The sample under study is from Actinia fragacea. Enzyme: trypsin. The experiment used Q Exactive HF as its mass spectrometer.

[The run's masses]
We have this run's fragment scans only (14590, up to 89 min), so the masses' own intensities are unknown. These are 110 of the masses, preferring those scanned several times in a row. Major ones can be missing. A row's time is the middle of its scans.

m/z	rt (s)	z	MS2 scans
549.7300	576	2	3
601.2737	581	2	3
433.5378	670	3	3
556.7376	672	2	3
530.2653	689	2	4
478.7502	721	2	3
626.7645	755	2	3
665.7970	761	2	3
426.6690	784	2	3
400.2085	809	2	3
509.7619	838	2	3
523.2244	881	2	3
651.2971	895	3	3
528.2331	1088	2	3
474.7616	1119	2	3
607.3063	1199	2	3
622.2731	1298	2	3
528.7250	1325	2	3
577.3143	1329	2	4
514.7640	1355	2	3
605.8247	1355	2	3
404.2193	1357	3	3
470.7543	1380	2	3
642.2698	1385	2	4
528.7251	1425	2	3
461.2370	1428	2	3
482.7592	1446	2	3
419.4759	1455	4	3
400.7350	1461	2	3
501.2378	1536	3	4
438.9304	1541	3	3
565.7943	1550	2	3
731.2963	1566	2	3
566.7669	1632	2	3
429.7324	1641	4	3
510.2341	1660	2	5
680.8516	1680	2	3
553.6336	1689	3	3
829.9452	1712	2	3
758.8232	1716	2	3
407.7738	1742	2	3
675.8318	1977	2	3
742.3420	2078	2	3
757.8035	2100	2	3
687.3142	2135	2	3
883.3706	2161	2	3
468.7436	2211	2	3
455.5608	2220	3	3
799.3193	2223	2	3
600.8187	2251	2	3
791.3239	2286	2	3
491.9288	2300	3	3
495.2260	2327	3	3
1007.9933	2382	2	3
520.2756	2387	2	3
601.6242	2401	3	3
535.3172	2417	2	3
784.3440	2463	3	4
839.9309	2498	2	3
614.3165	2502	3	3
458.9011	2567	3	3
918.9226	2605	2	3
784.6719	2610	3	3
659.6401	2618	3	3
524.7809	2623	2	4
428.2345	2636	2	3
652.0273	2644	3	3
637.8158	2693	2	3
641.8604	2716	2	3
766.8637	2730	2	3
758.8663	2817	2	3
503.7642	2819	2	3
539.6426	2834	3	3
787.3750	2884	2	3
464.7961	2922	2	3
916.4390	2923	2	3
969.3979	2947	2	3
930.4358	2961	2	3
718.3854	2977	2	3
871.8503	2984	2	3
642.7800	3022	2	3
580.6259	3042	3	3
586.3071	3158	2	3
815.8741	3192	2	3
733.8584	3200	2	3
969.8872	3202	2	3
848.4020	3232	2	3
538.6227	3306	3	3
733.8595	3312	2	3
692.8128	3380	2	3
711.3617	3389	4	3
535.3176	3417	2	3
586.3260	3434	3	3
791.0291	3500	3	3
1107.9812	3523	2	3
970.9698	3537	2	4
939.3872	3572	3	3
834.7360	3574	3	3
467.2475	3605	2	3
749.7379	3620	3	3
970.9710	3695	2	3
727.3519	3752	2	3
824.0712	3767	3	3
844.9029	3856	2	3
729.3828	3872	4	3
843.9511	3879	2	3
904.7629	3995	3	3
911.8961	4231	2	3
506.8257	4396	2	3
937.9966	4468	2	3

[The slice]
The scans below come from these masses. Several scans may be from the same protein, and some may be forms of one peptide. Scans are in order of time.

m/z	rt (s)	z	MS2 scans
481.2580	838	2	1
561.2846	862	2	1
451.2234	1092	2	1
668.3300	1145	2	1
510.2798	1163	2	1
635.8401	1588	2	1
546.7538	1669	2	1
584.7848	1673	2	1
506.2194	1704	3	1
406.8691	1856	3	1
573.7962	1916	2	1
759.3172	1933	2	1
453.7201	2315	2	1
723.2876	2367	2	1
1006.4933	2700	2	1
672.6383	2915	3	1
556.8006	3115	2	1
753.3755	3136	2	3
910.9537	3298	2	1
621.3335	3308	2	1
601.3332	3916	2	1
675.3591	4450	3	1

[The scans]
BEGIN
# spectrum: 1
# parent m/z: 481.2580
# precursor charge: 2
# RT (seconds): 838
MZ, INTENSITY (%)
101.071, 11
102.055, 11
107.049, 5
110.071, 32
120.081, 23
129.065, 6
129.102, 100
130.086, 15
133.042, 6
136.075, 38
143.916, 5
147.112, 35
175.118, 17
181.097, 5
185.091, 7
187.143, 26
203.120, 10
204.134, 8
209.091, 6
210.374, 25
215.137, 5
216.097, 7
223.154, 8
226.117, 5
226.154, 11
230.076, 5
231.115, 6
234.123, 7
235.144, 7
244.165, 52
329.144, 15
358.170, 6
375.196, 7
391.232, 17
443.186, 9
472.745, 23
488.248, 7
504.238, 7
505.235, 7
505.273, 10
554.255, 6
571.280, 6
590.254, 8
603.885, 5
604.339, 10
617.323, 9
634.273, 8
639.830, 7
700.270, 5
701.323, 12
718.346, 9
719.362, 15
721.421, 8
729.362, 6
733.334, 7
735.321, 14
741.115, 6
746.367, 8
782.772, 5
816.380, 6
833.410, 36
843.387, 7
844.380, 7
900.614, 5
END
ID: KNDVNFPK - 99%
Peak assignments: 120.081: immonium F, 129.102: y1-H2O, 130.086: y1-NH3, 147.112: y1, 226.117: b2-NH3, 226.154: y2-H2O, 244.165: y2, 329.144: int. NDV, 358.170: b3, 391.232: y3, 443.186: int. NDVN, 472.745: parent-NH3 2+, 488.248: y4-NH3, 505.273: y4, 554.255: b5-NH3, 571.280: b5, 604.339: y5, 701.323: b6-NH3, 718.346: b6, 719.362: y6, 816.380: y7-NH3, 833.410: y7

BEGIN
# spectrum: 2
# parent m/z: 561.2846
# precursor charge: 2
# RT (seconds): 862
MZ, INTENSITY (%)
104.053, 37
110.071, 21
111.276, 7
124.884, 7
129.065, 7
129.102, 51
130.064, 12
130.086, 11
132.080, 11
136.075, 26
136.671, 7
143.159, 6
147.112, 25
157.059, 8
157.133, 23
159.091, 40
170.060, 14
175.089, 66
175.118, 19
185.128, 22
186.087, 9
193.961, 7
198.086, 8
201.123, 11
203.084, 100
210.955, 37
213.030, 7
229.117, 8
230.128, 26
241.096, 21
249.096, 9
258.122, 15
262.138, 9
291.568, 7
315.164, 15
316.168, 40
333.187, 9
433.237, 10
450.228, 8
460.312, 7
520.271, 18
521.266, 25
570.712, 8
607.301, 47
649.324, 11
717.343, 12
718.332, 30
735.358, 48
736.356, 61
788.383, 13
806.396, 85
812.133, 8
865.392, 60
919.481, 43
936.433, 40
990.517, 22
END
ID: MALAQSSTNAK - 99%
Peak assignments: 104.053: immonium M, 129.102: y1-H2O, 130.086: y1-NH3, 147.112: y1, 157.133: int. AL-CO, 175.089: a2, 185.128: int. AL, 186.087: int. NA, 201.123: y2-NH3, 203.084: b2, 315.164: y3-NH3, 316.168: b3, 433.237: y4, 520.271: y5, 607.301: y6, 717.343: y7-H2O, 718.332: y7-NH3, 735.358: y7, 788.383: y8-H2O, 806.396: y8, 919.481: y9, 990.517: y10

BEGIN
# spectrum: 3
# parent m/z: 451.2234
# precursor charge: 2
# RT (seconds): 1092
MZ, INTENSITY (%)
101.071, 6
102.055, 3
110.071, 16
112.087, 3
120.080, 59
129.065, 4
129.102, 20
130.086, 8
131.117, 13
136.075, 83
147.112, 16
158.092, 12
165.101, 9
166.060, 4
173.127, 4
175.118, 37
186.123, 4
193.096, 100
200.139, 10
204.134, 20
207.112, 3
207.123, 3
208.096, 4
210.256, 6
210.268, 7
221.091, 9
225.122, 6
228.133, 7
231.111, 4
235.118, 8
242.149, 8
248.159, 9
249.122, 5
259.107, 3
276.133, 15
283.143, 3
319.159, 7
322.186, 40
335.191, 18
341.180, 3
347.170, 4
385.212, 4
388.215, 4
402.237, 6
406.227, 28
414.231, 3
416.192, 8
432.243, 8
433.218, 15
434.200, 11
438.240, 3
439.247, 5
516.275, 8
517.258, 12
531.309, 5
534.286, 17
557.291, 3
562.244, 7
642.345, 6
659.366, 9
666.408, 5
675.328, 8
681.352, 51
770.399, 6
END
ID: GYFQASTK - 95%
Peak assignments: 101.071: immonium Q, 120.080: immonium F, 129.102: y1-H2O, 130.086: y1-NH3, 136.075: immonium Y, 147.112: y1, 193.096: a2, 221.091: b2, 248.159: y2, 276.133: int. FQ, 335.191: y3, 341.180: y6 2+, 347.170: int. FQA, 388.215: y4-H2O, 406.227: y4, 434.200: int. FQAS, 516.275: y5-H2O, 517.258: y5-NH3, 534.286: y5, 681.352: y6

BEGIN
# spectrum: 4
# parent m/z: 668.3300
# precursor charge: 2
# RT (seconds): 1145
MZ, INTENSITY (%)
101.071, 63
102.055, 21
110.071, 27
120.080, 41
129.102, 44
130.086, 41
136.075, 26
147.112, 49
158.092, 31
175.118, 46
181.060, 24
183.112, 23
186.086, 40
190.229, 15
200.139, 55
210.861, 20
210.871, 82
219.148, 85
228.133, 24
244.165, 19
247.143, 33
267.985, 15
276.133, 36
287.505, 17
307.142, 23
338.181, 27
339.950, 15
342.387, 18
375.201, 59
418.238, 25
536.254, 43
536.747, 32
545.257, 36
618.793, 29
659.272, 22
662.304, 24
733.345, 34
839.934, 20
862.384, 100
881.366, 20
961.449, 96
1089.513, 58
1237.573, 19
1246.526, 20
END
ID: VFQVEAEDKDR - 99%
Peak assignments: 101.071: immonium Q, 102.055: immonium E, 120.080: immonium F, 158.092: y1-NH3, 175.118: y1, 200.139: int. QV-CO, 219.148: a2, 228.133: int. QV, 247.143: b2, 276.133: int. FQ, 375.201: b3, 418.238: y3, 536.254: y9-H2O 2+, 536.747: y9-NH3 2+, 545.257: y9 2+, 618.793: y10 2+, 662.304: y5, 733.345: y6, 862.384: y7, 961.449: y8, 1089.513: y9

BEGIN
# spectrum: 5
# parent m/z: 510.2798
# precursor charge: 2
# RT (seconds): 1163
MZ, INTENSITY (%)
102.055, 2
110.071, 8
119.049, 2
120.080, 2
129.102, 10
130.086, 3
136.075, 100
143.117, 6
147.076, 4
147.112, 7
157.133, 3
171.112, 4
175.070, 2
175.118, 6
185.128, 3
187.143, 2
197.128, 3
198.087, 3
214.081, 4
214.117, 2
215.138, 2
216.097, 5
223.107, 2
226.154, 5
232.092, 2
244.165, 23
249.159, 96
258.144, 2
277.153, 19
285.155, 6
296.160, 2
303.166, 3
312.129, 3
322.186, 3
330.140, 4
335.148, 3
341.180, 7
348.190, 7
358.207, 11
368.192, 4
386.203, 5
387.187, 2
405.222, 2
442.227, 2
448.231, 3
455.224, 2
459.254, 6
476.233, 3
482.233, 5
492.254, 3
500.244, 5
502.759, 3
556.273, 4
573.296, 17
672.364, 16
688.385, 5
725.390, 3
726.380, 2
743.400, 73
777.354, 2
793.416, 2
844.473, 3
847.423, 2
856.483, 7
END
ID: YIAVNTNPK - 99%
Peak assignments: 129.102: y1-H2O, 130.086: y1-NH3, 136.075: immonium Y, 143.117: int. AV-CO, 147.112: y1, 157.133: int. IA-CO, 171.112: int. AV, 185.128: int. IA, 198.087: int. NT-H2O, 214.117: int. VN, 216.097: int. NT, 226.154: y2-H2O, 244.165: y2, 249.159: a2, 277.153: b2, 285.155: int. AVN, 312.129: int. NTN-H2O, 330.140: int. NTN, 341.180: y3-NH3, 348.190: b3, 358.207: y3, 386.203: int. AVNT, 442.227: y4-NH3, 459.254: y4, 556.273: y5-NH3, 573.296: y5, 672.364: y6, 725.390: y7-H2O, 726.380: y7-NH3, 743.400: y7, 856.483: y8

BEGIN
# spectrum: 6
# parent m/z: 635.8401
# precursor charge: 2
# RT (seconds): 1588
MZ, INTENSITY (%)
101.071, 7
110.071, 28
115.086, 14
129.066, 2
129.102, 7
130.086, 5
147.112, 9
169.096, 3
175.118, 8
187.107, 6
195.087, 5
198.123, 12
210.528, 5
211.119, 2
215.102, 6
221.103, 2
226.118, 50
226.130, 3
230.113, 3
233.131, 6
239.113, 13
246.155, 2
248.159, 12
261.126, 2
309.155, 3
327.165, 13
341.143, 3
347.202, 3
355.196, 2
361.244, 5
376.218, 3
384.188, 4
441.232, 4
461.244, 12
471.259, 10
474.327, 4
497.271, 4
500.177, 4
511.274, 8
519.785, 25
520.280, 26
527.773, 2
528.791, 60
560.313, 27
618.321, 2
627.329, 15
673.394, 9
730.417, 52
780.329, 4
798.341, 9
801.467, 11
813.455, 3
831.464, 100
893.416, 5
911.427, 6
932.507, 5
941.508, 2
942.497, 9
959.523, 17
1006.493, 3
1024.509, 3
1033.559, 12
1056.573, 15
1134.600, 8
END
ID: VDPQTGIVNTAR - 99%
Peak assignments: 101.071: immonium Q, 175.118: y1, 187.107: a2, 198.123: int. PQ-CO, 215.102: b2, 226.118: int. PQ, 230.113: int. QT, 246.155: y2, 309.155: int. PQT-H2O, 327.165: int. PQT, 341.143: int. DPQ, 347.202: y3, 384.188: int. PQTG, 461.244: y4, 471.259: y9-H2O 2+, 497.271: int. PQTGI, 519.785: y10-H2O 2+, 520.280: y10-NH3 2+, 528.791: y10 2+, 560.313: y5, 627.329: parent-NH3 2+, 673.394: y6, 730.417: y7, 813.455: y8-H2O, 831.464: y8, 941.508: y9-H2O, 942.497: y9-NH3, 959.523: y9, 1056.573: y10
Likely also present: HTTMPTEIITK, 2+, precursor 636.34. Ions: 147.112: y1, 239.113: b2, 248.159: y2, 361.244: y3, 474.327: y4, 798.341: b7, 801.467: y7, 911.427: b8, 932.507: y8, 1024.509: b9, 1033.559: y9, 1134.600: y10

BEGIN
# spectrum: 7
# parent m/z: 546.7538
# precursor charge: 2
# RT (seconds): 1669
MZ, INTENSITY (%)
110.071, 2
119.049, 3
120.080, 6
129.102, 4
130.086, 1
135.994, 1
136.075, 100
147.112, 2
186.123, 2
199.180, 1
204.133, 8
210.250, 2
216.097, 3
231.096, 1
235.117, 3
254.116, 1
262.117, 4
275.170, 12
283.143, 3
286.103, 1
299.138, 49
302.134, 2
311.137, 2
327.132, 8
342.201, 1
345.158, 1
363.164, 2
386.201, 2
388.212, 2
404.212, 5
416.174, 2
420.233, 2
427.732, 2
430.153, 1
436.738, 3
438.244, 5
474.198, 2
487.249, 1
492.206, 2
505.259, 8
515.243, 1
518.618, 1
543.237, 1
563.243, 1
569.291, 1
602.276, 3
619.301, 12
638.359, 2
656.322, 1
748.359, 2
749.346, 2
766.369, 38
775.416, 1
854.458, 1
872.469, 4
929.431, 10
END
ID: YFYNTEAGK - 99%
Peak assignments: 120.080: immonium F, 129.102: y1-H2O, 130.086: y1-NH3, 136.075: immonium Y, 147.112: y1, 186.123: y2-H2O, 204.133: y2, 216.097: int. NT, 231.096: int. TE, 275.170: y3, 283.143: a2, 302.134: int. TEA, 311.137: b2, 386.201: y4-H2O, 404.212: y4, 416.174: int. NTEA, 474.198: b3, 487.249: y5-H2O, 505.259: y5, 602.276: y6-NH3, 619.301: y6, 929.431: y8

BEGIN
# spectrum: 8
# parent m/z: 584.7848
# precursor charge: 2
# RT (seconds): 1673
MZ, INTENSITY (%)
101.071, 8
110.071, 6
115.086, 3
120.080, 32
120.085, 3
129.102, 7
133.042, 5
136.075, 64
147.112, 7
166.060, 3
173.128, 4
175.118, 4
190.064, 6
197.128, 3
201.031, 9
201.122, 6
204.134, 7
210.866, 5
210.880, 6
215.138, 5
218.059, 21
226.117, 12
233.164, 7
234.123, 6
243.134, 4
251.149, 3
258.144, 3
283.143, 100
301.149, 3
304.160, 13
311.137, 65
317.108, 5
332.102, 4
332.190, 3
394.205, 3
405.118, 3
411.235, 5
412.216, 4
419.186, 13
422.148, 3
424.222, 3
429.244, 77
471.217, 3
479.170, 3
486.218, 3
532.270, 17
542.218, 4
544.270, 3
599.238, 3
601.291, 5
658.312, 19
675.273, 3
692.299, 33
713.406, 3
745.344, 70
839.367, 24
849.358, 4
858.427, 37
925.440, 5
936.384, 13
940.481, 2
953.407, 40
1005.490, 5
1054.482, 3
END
ID: YFISGGDPQGK - 99%
Peak assignments: 101.071: immonium Q, 120.080: immonium F, 129.102: y1-H2O, 136.075: immonium Y, 147.112: y1, 173.128: int. IS-CO, 201.122: int. IS, 204.134: y2, 226.117: int. PQ, 258.144: int. ISG, 283.143: a2, 301.149: y6 2+, 311.137: b2, 317.108: int. SGGD, 332.190: y3, 411.235: y4-H2O, 412.216: y4-NH3, 424.222: b3, 429.244: y4, 544.270: y5, 601.291: y6, 658.312: y7, 745.344: y8, 858.427: y9, 1005.490: y10

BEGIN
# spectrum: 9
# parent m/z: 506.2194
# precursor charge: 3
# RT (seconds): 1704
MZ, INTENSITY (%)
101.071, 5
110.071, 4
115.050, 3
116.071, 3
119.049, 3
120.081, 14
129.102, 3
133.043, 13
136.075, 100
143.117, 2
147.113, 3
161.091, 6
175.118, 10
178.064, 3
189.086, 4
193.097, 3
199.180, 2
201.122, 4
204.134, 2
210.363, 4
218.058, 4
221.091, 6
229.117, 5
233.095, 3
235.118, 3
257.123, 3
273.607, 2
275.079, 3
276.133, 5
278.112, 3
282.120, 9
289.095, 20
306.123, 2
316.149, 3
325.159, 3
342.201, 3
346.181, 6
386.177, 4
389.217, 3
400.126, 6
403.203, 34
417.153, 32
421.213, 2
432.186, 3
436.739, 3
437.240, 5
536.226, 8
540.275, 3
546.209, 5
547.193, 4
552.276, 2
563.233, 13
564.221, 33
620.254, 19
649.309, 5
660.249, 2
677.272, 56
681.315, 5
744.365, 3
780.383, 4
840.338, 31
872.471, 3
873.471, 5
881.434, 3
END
ID: C[Carbamidomethyl]QQFIYGGC[Carbamidomethyl]GGNR - 99%
Peak assignments: 101.071: immonium Q, 115.050: int. GG, 120.081: immonium F, 133.043: a1, 136.075: immonium Y, 175.118: y1, 193.097: int. YG-CO, 218.058: int. GC[Carbamidomethyl], 221.091: int. YG, 257.123: int. QQ, 273.607: y5-NH3 2+, 275.079: int. GGC[Carbamidomethyl], 276.133: int. QF, 278.112: int. YGG, 282.120: y5 2+, 289.095: b2, 346.181: y3, 386.177: y4-NH3, 389.217: int. QFI, 400.126: b3-NH3, 403.203: y4, 417.153: b3, 536.226: a4, 546.209: b4-H2O, 547.193: b4-NH3, 552.276: int. QFIY, 563.233: y5, 564.221: b4, 620.254: y6, 660.249: y7-NH3, 677.272: y7, 840.338: y8

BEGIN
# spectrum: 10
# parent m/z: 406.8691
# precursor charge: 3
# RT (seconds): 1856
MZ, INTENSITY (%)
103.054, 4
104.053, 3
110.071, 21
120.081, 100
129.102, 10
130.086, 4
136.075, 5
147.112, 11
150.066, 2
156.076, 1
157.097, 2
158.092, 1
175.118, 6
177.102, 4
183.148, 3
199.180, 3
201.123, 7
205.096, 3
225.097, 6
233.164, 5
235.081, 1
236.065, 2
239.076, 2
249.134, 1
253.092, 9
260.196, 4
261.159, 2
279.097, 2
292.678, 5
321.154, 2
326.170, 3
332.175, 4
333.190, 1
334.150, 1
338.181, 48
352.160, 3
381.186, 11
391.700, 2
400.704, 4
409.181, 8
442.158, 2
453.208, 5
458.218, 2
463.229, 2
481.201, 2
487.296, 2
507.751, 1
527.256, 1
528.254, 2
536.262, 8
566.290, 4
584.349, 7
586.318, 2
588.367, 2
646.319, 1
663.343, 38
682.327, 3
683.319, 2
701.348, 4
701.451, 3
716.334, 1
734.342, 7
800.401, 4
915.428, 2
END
ID: FGVDHPIDYR - 99%
Peak assignments: 110.071: immonium H, 120.081: immonium F, 129.102: int. GV-CO, 136.075: immonium Y, 157.097: int. GV, 158.092: y1-NH3, 175.118: y1, 177.102: a2, 205.096: b2, 225.097: int. DH-CO, 253.092: int. DH, 279.097: int. DY, 321.154: y2-NH3, 326.170: int. PID, 332.175: y5 2+, 338.181: y2, 352.160: int. VDH, 391.700: y6-H2O 2+, 400.704: y6 2+, 409.181: int. GVDH, 453.208: y3, 458.218: y7 2+, 463.229: int. DHPI, 507.751: y8 2+, 527.256: y9-H2O 2+, 536.262: y9 2+, 566.290: y4, 646.319: y5-NH3, 663.343: y5, 800.401: y6, 915.428: y7

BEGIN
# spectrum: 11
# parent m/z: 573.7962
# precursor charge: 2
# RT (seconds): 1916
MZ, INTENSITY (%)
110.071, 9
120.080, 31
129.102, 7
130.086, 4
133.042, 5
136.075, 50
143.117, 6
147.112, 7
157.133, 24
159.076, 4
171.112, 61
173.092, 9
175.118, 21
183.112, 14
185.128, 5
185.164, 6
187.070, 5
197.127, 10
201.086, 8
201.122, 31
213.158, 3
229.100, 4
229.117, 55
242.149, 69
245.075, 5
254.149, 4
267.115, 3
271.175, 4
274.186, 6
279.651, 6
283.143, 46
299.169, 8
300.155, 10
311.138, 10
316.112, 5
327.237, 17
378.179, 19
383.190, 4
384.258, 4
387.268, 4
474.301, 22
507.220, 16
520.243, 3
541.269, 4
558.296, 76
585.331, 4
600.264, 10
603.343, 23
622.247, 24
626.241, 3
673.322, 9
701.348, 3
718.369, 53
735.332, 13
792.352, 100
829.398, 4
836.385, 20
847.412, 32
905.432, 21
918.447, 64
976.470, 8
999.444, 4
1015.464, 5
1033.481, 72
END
ID: IGAIGIDEC[Carbamidomethyl]AK - 99%
Peak assignments: 129.102: y1-H2O, 130.086: y1-NH3, 133.042: immonium C(cam), 143.117: a2, 147.112: y1, 171.112: b2, 201.122: y2-NH3, 242.149: b3, 299.169: int. GAIG, 378.179: y3, 507.220: y4, 622.247: y5, 735.332: y6, 792.352: y7, 905.432: y8, 976.470: y9
Likely also present: LDAEDESLVR, 2+, precursor 573.78. Ions: 175.118: y1, 229.117: b2, 274.186: y2, 300.155: b3, 387.268: y3, 474.301: y4, 603.343: y5, 718.369: y6, 847.412: y7, 918.447: y8, 1033.481: y9

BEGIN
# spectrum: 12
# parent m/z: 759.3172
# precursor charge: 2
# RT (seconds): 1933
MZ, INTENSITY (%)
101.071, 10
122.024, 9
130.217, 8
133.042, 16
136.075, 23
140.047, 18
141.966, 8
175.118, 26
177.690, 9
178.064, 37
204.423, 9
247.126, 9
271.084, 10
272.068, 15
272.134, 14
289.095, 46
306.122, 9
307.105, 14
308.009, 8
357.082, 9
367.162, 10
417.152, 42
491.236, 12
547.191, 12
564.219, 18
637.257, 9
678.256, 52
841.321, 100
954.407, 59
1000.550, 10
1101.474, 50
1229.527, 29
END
ID: C[Carbamidomethyl]QQFIYGGC[Carbamidomethyl]GGN[Deamidated]R - 35%
Peak assignments: 101.071: immonium Q, 133.042: a1, 136.075: immonium Y, 175.118: y1, 271.084: b2-H2O, 272.068: b2-NH3, 272.134: y2-H2O, 289.095: b2, 417.152: b3, 547.191: b4-NH3, 564.219: b4, 678.256: y7, 841.321: y8, 954.407: b8, 1101.474: y10, 1229.527: y11

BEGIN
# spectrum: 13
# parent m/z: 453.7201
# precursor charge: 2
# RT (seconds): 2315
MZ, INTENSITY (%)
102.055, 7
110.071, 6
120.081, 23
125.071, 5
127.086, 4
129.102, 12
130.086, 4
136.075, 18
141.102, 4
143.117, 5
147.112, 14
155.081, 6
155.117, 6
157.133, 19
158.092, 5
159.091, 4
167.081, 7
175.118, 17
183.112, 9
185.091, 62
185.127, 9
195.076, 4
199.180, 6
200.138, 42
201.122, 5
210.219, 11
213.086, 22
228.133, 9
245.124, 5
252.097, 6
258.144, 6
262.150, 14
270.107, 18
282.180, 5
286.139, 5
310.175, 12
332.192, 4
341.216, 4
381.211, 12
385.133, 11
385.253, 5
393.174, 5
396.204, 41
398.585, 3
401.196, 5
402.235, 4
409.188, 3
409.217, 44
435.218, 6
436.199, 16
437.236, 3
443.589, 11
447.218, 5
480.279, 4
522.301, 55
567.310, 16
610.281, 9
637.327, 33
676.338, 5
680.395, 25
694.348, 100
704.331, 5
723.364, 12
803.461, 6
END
ID: DPGDLFSR - 99%
Peak assignments: 120.081: immonium F, 127.086: int. PG-CO, 155.081: int. PG, 158.092: y1-NH3, 175.118: y1, 185.091: a2, 195.076: b2-H2O, 213.086: b2, 245.124: y2-NH3, 252.097: b3-H2O, 262.150: y2, 270.107: b3, 286.139: int. GDL, 385.133: b4, 396.204: y7 2+, 409.217: y3, 522.301: y4, 637.327: y5, 676.338: y6-H2O, 694.348: y6

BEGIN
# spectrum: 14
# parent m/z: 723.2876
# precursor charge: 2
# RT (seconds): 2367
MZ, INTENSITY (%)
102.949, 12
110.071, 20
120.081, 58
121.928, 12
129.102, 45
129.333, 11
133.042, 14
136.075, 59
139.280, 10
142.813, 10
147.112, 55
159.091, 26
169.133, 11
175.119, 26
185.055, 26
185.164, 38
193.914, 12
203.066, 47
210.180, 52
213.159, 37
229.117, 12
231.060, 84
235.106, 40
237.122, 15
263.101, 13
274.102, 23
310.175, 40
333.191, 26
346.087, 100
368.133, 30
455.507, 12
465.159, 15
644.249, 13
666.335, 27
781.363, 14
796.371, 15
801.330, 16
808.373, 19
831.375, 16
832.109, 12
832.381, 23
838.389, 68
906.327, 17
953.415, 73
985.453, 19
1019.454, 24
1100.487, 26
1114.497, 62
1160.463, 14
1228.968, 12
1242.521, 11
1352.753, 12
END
ID: DDDFDGDENIYK - 99%
Peak assignments: 120.081: immonium F, 129.102: y1-H2O, 136.075: immonium Y, 147.112: y1, 203.066: a2, 231.060: b2, 235.106: int. DF-CO, 263.101: int. DF, 310.175: y2, 346.087: b3, 781.363: y6, 838.389: y7, 953.415: y8, 1100.487: y9

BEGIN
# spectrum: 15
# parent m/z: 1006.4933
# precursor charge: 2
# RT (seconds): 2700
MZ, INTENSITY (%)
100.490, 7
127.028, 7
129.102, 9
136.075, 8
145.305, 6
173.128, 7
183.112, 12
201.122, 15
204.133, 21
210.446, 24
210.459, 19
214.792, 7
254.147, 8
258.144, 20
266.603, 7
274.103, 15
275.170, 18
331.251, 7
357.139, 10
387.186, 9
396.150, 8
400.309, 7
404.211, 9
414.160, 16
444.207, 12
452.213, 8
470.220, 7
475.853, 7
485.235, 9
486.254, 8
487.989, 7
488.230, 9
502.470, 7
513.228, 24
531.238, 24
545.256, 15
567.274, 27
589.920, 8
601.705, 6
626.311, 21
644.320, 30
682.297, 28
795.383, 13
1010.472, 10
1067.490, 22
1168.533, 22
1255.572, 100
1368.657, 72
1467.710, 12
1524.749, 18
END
ID: ISADTGVISTGSQIDYEAGK - 99%
Peak assignments: 129.102: y1-H2O, 136.075: immonium Y, 173.128: a2, 183.112: b2-H2O, 201.122: b2, 204.133: y2, 254.147: b3-H2O, 258.144: y3-NH3, 274.103: int. SAD, 275.170: y3, 387.186: b4, 404.211: y4, 444.207: int. SQID, 470.220: b5-H2O, 488.230: b5, 545.256: b6, 567.274: y5, 626.311: b7-H2O, 644.320: b7, 682.297: y6, 795.383: y7, 1010.472: y9, 1067.490: y10, 1168.533: y11, 1255.572: y12, 1368.657: y13, 1467.710: y14, 1524.749: y15

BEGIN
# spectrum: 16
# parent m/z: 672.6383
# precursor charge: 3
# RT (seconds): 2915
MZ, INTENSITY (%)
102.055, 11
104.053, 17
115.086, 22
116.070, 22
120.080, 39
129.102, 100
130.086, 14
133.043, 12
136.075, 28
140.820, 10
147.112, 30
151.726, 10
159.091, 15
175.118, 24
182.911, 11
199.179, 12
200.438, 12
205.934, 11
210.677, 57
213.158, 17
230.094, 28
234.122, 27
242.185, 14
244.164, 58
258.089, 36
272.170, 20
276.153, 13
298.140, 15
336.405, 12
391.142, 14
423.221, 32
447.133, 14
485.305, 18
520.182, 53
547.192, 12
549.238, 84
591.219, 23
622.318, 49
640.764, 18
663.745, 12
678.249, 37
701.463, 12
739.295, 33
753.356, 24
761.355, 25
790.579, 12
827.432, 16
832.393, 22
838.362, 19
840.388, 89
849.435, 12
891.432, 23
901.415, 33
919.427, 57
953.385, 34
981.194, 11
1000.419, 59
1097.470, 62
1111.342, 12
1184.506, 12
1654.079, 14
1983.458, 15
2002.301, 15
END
ID: KLPFC[Carbamidomethyl]DASPC[Carbamidomethyl]SMAQFEK - 99%
Peak assignments: 102.055: immonium E, 104.053: immonium M, 120.080: immonium F, 129.102: y1-H2O, 130.086: y1-NH3, 133.043: immonium C(cam), 147.112: y1, 230.094: int. PC[Carbamidomethyl]-CO, 242.185: b2, 258.089: int. PC[Carbamidomethyl], 276.153: y2, 423.221: y3, 520.182: int. PFC[Carbamidomethyl]D, 549.238: y9 2+, 591.219: int. PFC[Carbamidomethyl]DA, 622.318: y5, 678.249: int. PFC[Carbamidomethyl]DAS, 753.356: y6, 761.355: b6, 832.393: b7, 840.388: y7, 891.432: a8, 901.415: b8-H2O, 919.427: b8, 1000.419: y8, 1097.470: y9, 1184.506: y10

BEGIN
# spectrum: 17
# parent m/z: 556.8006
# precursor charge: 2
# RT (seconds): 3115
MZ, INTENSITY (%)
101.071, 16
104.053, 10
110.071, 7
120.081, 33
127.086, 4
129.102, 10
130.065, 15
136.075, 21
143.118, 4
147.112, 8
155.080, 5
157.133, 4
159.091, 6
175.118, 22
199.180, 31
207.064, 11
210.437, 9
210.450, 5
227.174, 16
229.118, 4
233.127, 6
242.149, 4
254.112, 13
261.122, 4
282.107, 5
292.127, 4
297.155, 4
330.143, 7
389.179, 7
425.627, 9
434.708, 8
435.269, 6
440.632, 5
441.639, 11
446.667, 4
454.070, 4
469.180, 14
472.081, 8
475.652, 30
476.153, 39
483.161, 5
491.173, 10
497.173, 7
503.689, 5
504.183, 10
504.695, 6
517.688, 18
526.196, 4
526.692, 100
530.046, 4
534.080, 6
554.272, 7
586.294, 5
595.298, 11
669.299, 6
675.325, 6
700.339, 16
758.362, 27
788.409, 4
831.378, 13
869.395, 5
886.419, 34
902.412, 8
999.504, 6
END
ID: LLQYC[Carbamidomethyl]FLR - 99%
Peak assignments: 101.071: immonium Q, 120.081: immonium F, 136.075: immonium Y, 175.118: y1, 199.180: a2, 227.174: b2, 435.269: y3, 595.298: y4, 758.362: y5, 869.395: y6-NH3, 886.419: y6, 999.504: y7

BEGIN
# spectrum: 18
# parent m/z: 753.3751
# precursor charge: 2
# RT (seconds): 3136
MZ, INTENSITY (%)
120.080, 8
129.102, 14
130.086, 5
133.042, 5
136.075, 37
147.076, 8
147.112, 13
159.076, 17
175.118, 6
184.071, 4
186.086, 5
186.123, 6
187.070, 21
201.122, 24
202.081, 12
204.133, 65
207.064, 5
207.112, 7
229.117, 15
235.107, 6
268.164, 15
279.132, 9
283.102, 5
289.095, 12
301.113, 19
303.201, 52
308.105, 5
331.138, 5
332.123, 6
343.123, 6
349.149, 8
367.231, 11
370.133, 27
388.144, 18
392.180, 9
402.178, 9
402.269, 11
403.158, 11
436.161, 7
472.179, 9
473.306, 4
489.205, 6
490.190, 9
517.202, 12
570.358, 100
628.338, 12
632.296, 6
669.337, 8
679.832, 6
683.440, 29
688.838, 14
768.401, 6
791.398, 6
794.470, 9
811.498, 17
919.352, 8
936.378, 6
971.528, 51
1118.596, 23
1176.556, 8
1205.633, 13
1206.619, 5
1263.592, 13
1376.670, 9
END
ID: DANSFC[Carbamidomethyl]QLPAVVGK - 99%
Peak assignments: 120.080: immonium F, 129.102: y1-H2O, 130.086: y1-NH3, 133.042: immonium C(cam), 147.112: y1, 159.076: a2, 184.071: int. NS-H2O, 186.086: int. AN, 186.123: y2-H2O, 187.070: b2, 202.081: int. NS, 204.133: y2, 207.112: int. SF-CO, 235.107: int. SF, 268.164: int. PAV, 283.102: b3-H2O, 289.095: int. C[Carbamidomethyl]Q, 301.113: b3, 303.201: y3, 308.105: int. FC[Carbamidomethyl], 331.138: int. NSF-H2O, 349.149: int. NSF, 367.231: int. PAVV, 370.133: b4-H2O, 388.144: b4, 402.178: int. C[Carbamidomethyl]QL, 402.269: y4, 436.161: int. FC[Carbamidomethyl]Q, 473.306: y5, 517.202: b5-H2O, 570.358: y6, 683.440: y7, 794.470: y8-NH3, 811.498: y8, 919.352: b8-NH3, 936.378: b8, 971.528: y9, 1118.596: y10, 1205.633: y11

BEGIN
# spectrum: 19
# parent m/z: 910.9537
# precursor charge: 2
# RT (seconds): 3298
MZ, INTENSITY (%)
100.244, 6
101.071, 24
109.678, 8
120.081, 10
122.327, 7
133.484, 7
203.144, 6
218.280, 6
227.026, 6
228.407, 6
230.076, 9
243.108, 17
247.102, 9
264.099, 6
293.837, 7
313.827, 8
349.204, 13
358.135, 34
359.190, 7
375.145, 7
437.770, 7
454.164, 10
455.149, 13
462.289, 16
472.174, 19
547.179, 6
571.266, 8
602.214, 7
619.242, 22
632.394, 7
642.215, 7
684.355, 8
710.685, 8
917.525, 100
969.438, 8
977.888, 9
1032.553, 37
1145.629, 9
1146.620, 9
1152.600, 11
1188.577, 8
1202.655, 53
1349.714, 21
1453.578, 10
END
ID: NDQNFGIN[Deamidated]PSTGLITTK - 99%
Peak assignments: 101.071: immonium Q, 120.081: immonium F, 230.076: b2, 243.108: int. QN, 349.204: y3, 358.135: b3, 359.190: int. STGL, 454.164: b4-H2O, 455.149: b4-NH3, 462.289: y4, 472.174: b4, 602.214: b5-NH3, 619.242: b5, 632.394: y6, 917.525: y9, 1032.553: y10, 1145.629: y11, 1202.655: y12, 1349.714: y13

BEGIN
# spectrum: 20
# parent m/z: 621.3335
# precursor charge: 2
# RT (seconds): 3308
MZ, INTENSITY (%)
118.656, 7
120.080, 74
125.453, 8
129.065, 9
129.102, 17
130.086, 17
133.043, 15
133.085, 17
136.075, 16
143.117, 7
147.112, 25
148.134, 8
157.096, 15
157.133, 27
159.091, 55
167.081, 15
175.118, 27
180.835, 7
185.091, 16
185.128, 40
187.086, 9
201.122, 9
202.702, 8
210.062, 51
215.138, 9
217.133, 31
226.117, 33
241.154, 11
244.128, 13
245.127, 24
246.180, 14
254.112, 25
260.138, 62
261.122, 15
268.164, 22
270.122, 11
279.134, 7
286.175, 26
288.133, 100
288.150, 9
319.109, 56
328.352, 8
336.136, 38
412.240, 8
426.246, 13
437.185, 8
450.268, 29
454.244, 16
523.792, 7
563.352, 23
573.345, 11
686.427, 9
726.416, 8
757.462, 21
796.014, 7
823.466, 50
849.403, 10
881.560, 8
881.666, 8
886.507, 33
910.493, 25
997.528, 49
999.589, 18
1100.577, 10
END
ID: FPSSPYIGFVK - 99%
Peak assignments: 120.080: immonium F, 129.102: y1-H2O, 130.086: y1-NH3, 136.075: immonium Y, 147.112: y1, 217.133: a2, 245.127: b2, 246.180: y2, 412.240: y7 2+, 450.268: y4, 563.352: y5, 726.416: y6, 823.466: y7, 849.403: b8, 910.493: y8, 997.528: y9

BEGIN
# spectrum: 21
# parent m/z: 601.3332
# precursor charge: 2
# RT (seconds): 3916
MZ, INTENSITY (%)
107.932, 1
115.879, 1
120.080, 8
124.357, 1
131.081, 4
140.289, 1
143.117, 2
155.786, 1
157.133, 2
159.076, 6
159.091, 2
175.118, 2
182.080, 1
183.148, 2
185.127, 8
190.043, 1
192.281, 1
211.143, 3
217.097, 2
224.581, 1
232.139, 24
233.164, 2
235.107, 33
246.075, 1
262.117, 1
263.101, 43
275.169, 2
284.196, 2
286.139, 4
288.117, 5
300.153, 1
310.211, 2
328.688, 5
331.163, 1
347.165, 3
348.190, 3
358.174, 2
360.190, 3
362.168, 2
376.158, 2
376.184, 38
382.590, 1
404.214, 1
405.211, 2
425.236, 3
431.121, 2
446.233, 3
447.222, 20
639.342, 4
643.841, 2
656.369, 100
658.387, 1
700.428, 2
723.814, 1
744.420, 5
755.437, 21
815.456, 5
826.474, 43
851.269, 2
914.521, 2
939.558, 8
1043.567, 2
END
ID: DFIAVPLVDGR - 99%
Peak assignments: 120.080: immonium F, 157.133: int. IA-CO, 175.118: y1, 183.148: int. PL-CO, 185.127: int. IA, 211.143: int. PL, 232.139: y2, 235.107: a2, 263.101: b2, 284.196: int. IAV, 310.211: int. VPL, 328.688: y6 2+, 347.165: y3, 348.190: a3, 358.174: b3-H2O, 376.184: b3, 425.236: int. PLVD, 446.233: y4, 447.222: b4, 639.342: y6-NH3, 656.369: y6, 755.437: y7, 826.474: y8, 939.558: y9

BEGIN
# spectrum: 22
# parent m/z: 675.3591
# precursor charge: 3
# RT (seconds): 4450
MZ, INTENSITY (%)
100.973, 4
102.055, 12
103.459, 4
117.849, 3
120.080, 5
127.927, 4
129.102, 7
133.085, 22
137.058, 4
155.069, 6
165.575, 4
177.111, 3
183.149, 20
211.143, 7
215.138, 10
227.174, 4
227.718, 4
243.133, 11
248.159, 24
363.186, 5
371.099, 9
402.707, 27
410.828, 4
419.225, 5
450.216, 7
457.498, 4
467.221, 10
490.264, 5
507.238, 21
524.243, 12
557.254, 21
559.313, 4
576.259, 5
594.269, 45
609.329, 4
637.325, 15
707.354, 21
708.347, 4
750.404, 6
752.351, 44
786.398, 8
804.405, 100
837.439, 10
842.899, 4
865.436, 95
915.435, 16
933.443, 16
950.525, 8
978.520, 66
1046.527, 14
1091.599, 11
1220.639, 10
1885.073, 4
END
ID: not identified

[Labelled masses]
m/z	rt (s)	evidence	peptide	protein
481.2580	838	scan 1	KNDVNFPK	Protocadherin-like protein (A0A6P8IZC5)
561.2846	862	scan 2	MALAQSSTNAK	Homer protein homolog 2-like isoform X3 (A0A6P8HZK8)
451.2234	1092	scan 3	GYFQASTK	Protocadherin-like protein (A0A6P8IZC5)
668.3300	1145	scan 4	VFQVEAEDKDR	Protocadherin-like protein (A0A6P8IZC5)
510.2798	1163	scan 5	YIAVNTNPK	Protocadherin-like protein (A0A6P8IZC5)
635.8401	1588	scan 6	VDPQTGIVNTAR	Protocadherin-like protein (A0A6P8IZC5)
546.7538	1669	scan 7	YFYNTEAGK	Actinia tenebrosa protease inhibitors (A0A6P8HC43)
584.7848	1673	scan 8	YFISGGDPQGK	Protocadherin-like protein (A0A6P8IZC5)
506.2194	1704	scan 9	C[Carbamidomethyl]QQFIYGGC[Carbamidomethyl]GGNR	Actinia tenebrosa protease inhibitors (A0A6P8HC43)
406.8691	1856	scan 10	FGVDHPIDYR	Synaptic vesicle membrane protein VAT-1 homolog (A0A6P8I1L8)
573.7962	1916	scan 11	IGAIGIDEC[Carbamidomethyl]AK	Protocadherin-like protein (A0A6P8IZC5)
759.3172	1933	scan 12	C[Carbamidomethyl]QQFIYGGC[Carbamidomethyl]GGN[Deamidated]R (only a guess)	Actinia tenebrosa protease inhibitors (A0A6P8HC43), if the peptide is right
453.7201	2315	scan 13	DPGDLFSR	Protocadherin-like protein (A0A6P8IZC5)
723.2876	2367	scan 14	DDDFDGDENIYK	Protocadherin-like protein (A0A6P8IZC5)
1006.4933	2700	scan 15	ISADTGVISTGSQIDYEAGK	Protocadherin-like protein (A0A6P8IZC5)
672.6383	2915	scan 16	KLPFC[Carbamidomethyl]DASPC[Carbamidomethyl]SMAQFEK	Counting factor 60-like (A0A6P8I8L1)
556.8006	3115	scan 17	LLQYC[Carbamidomethyl]FLR	Protocadherin-like protein (A0A6P8IZC5)
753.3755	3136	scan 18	DANSFC[Carbamidomethyl]QLPAVVGK	Actinia tenebrosa protease inhibitors (A0A6P8HC43)
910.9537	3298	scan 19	NDQNFGIN[Deamidated]PSTGLITTK	Protocadherin-like protein (A0A6P8IZC5)
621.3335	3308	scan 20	FPSSPYIGFVK	Protocadherin-like protein (A0A6P8IZC5)
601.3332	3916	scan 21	DFIAVPLVDGR	Protocadherin-like protein (A0A6P8IZC5)
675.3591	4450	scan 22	no label	-

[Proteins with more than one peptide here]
- Scans 1, 3, 4, 5, 6, 8, 11, 13, 14, 15, 17, 19, 20 and 21: 14 peptides of Protocadherin-like protein (LOC116305383, A0A6P8IZC5, Actinia tenebrosa). These scans cover residues 180-187, 620-631, 2200-2207, 2246-2256, 2318-2325, 2481-2489, 2496-2515, 2592-2608, 2688-2698, 2862-2872, 3322-3333, 3380-3387, 3497-3507 and 3655-3665 of its 4373 residues.
- Scans 7, 9 and 18: 3 peptides of Actinia tenebrosa protease inhibitors (A0A6P8HC43, Actinia tenebrosa). These scans cover residues 107-115, 226-239 and 256-268 of its 285 residues. Scan 12 may belong here too.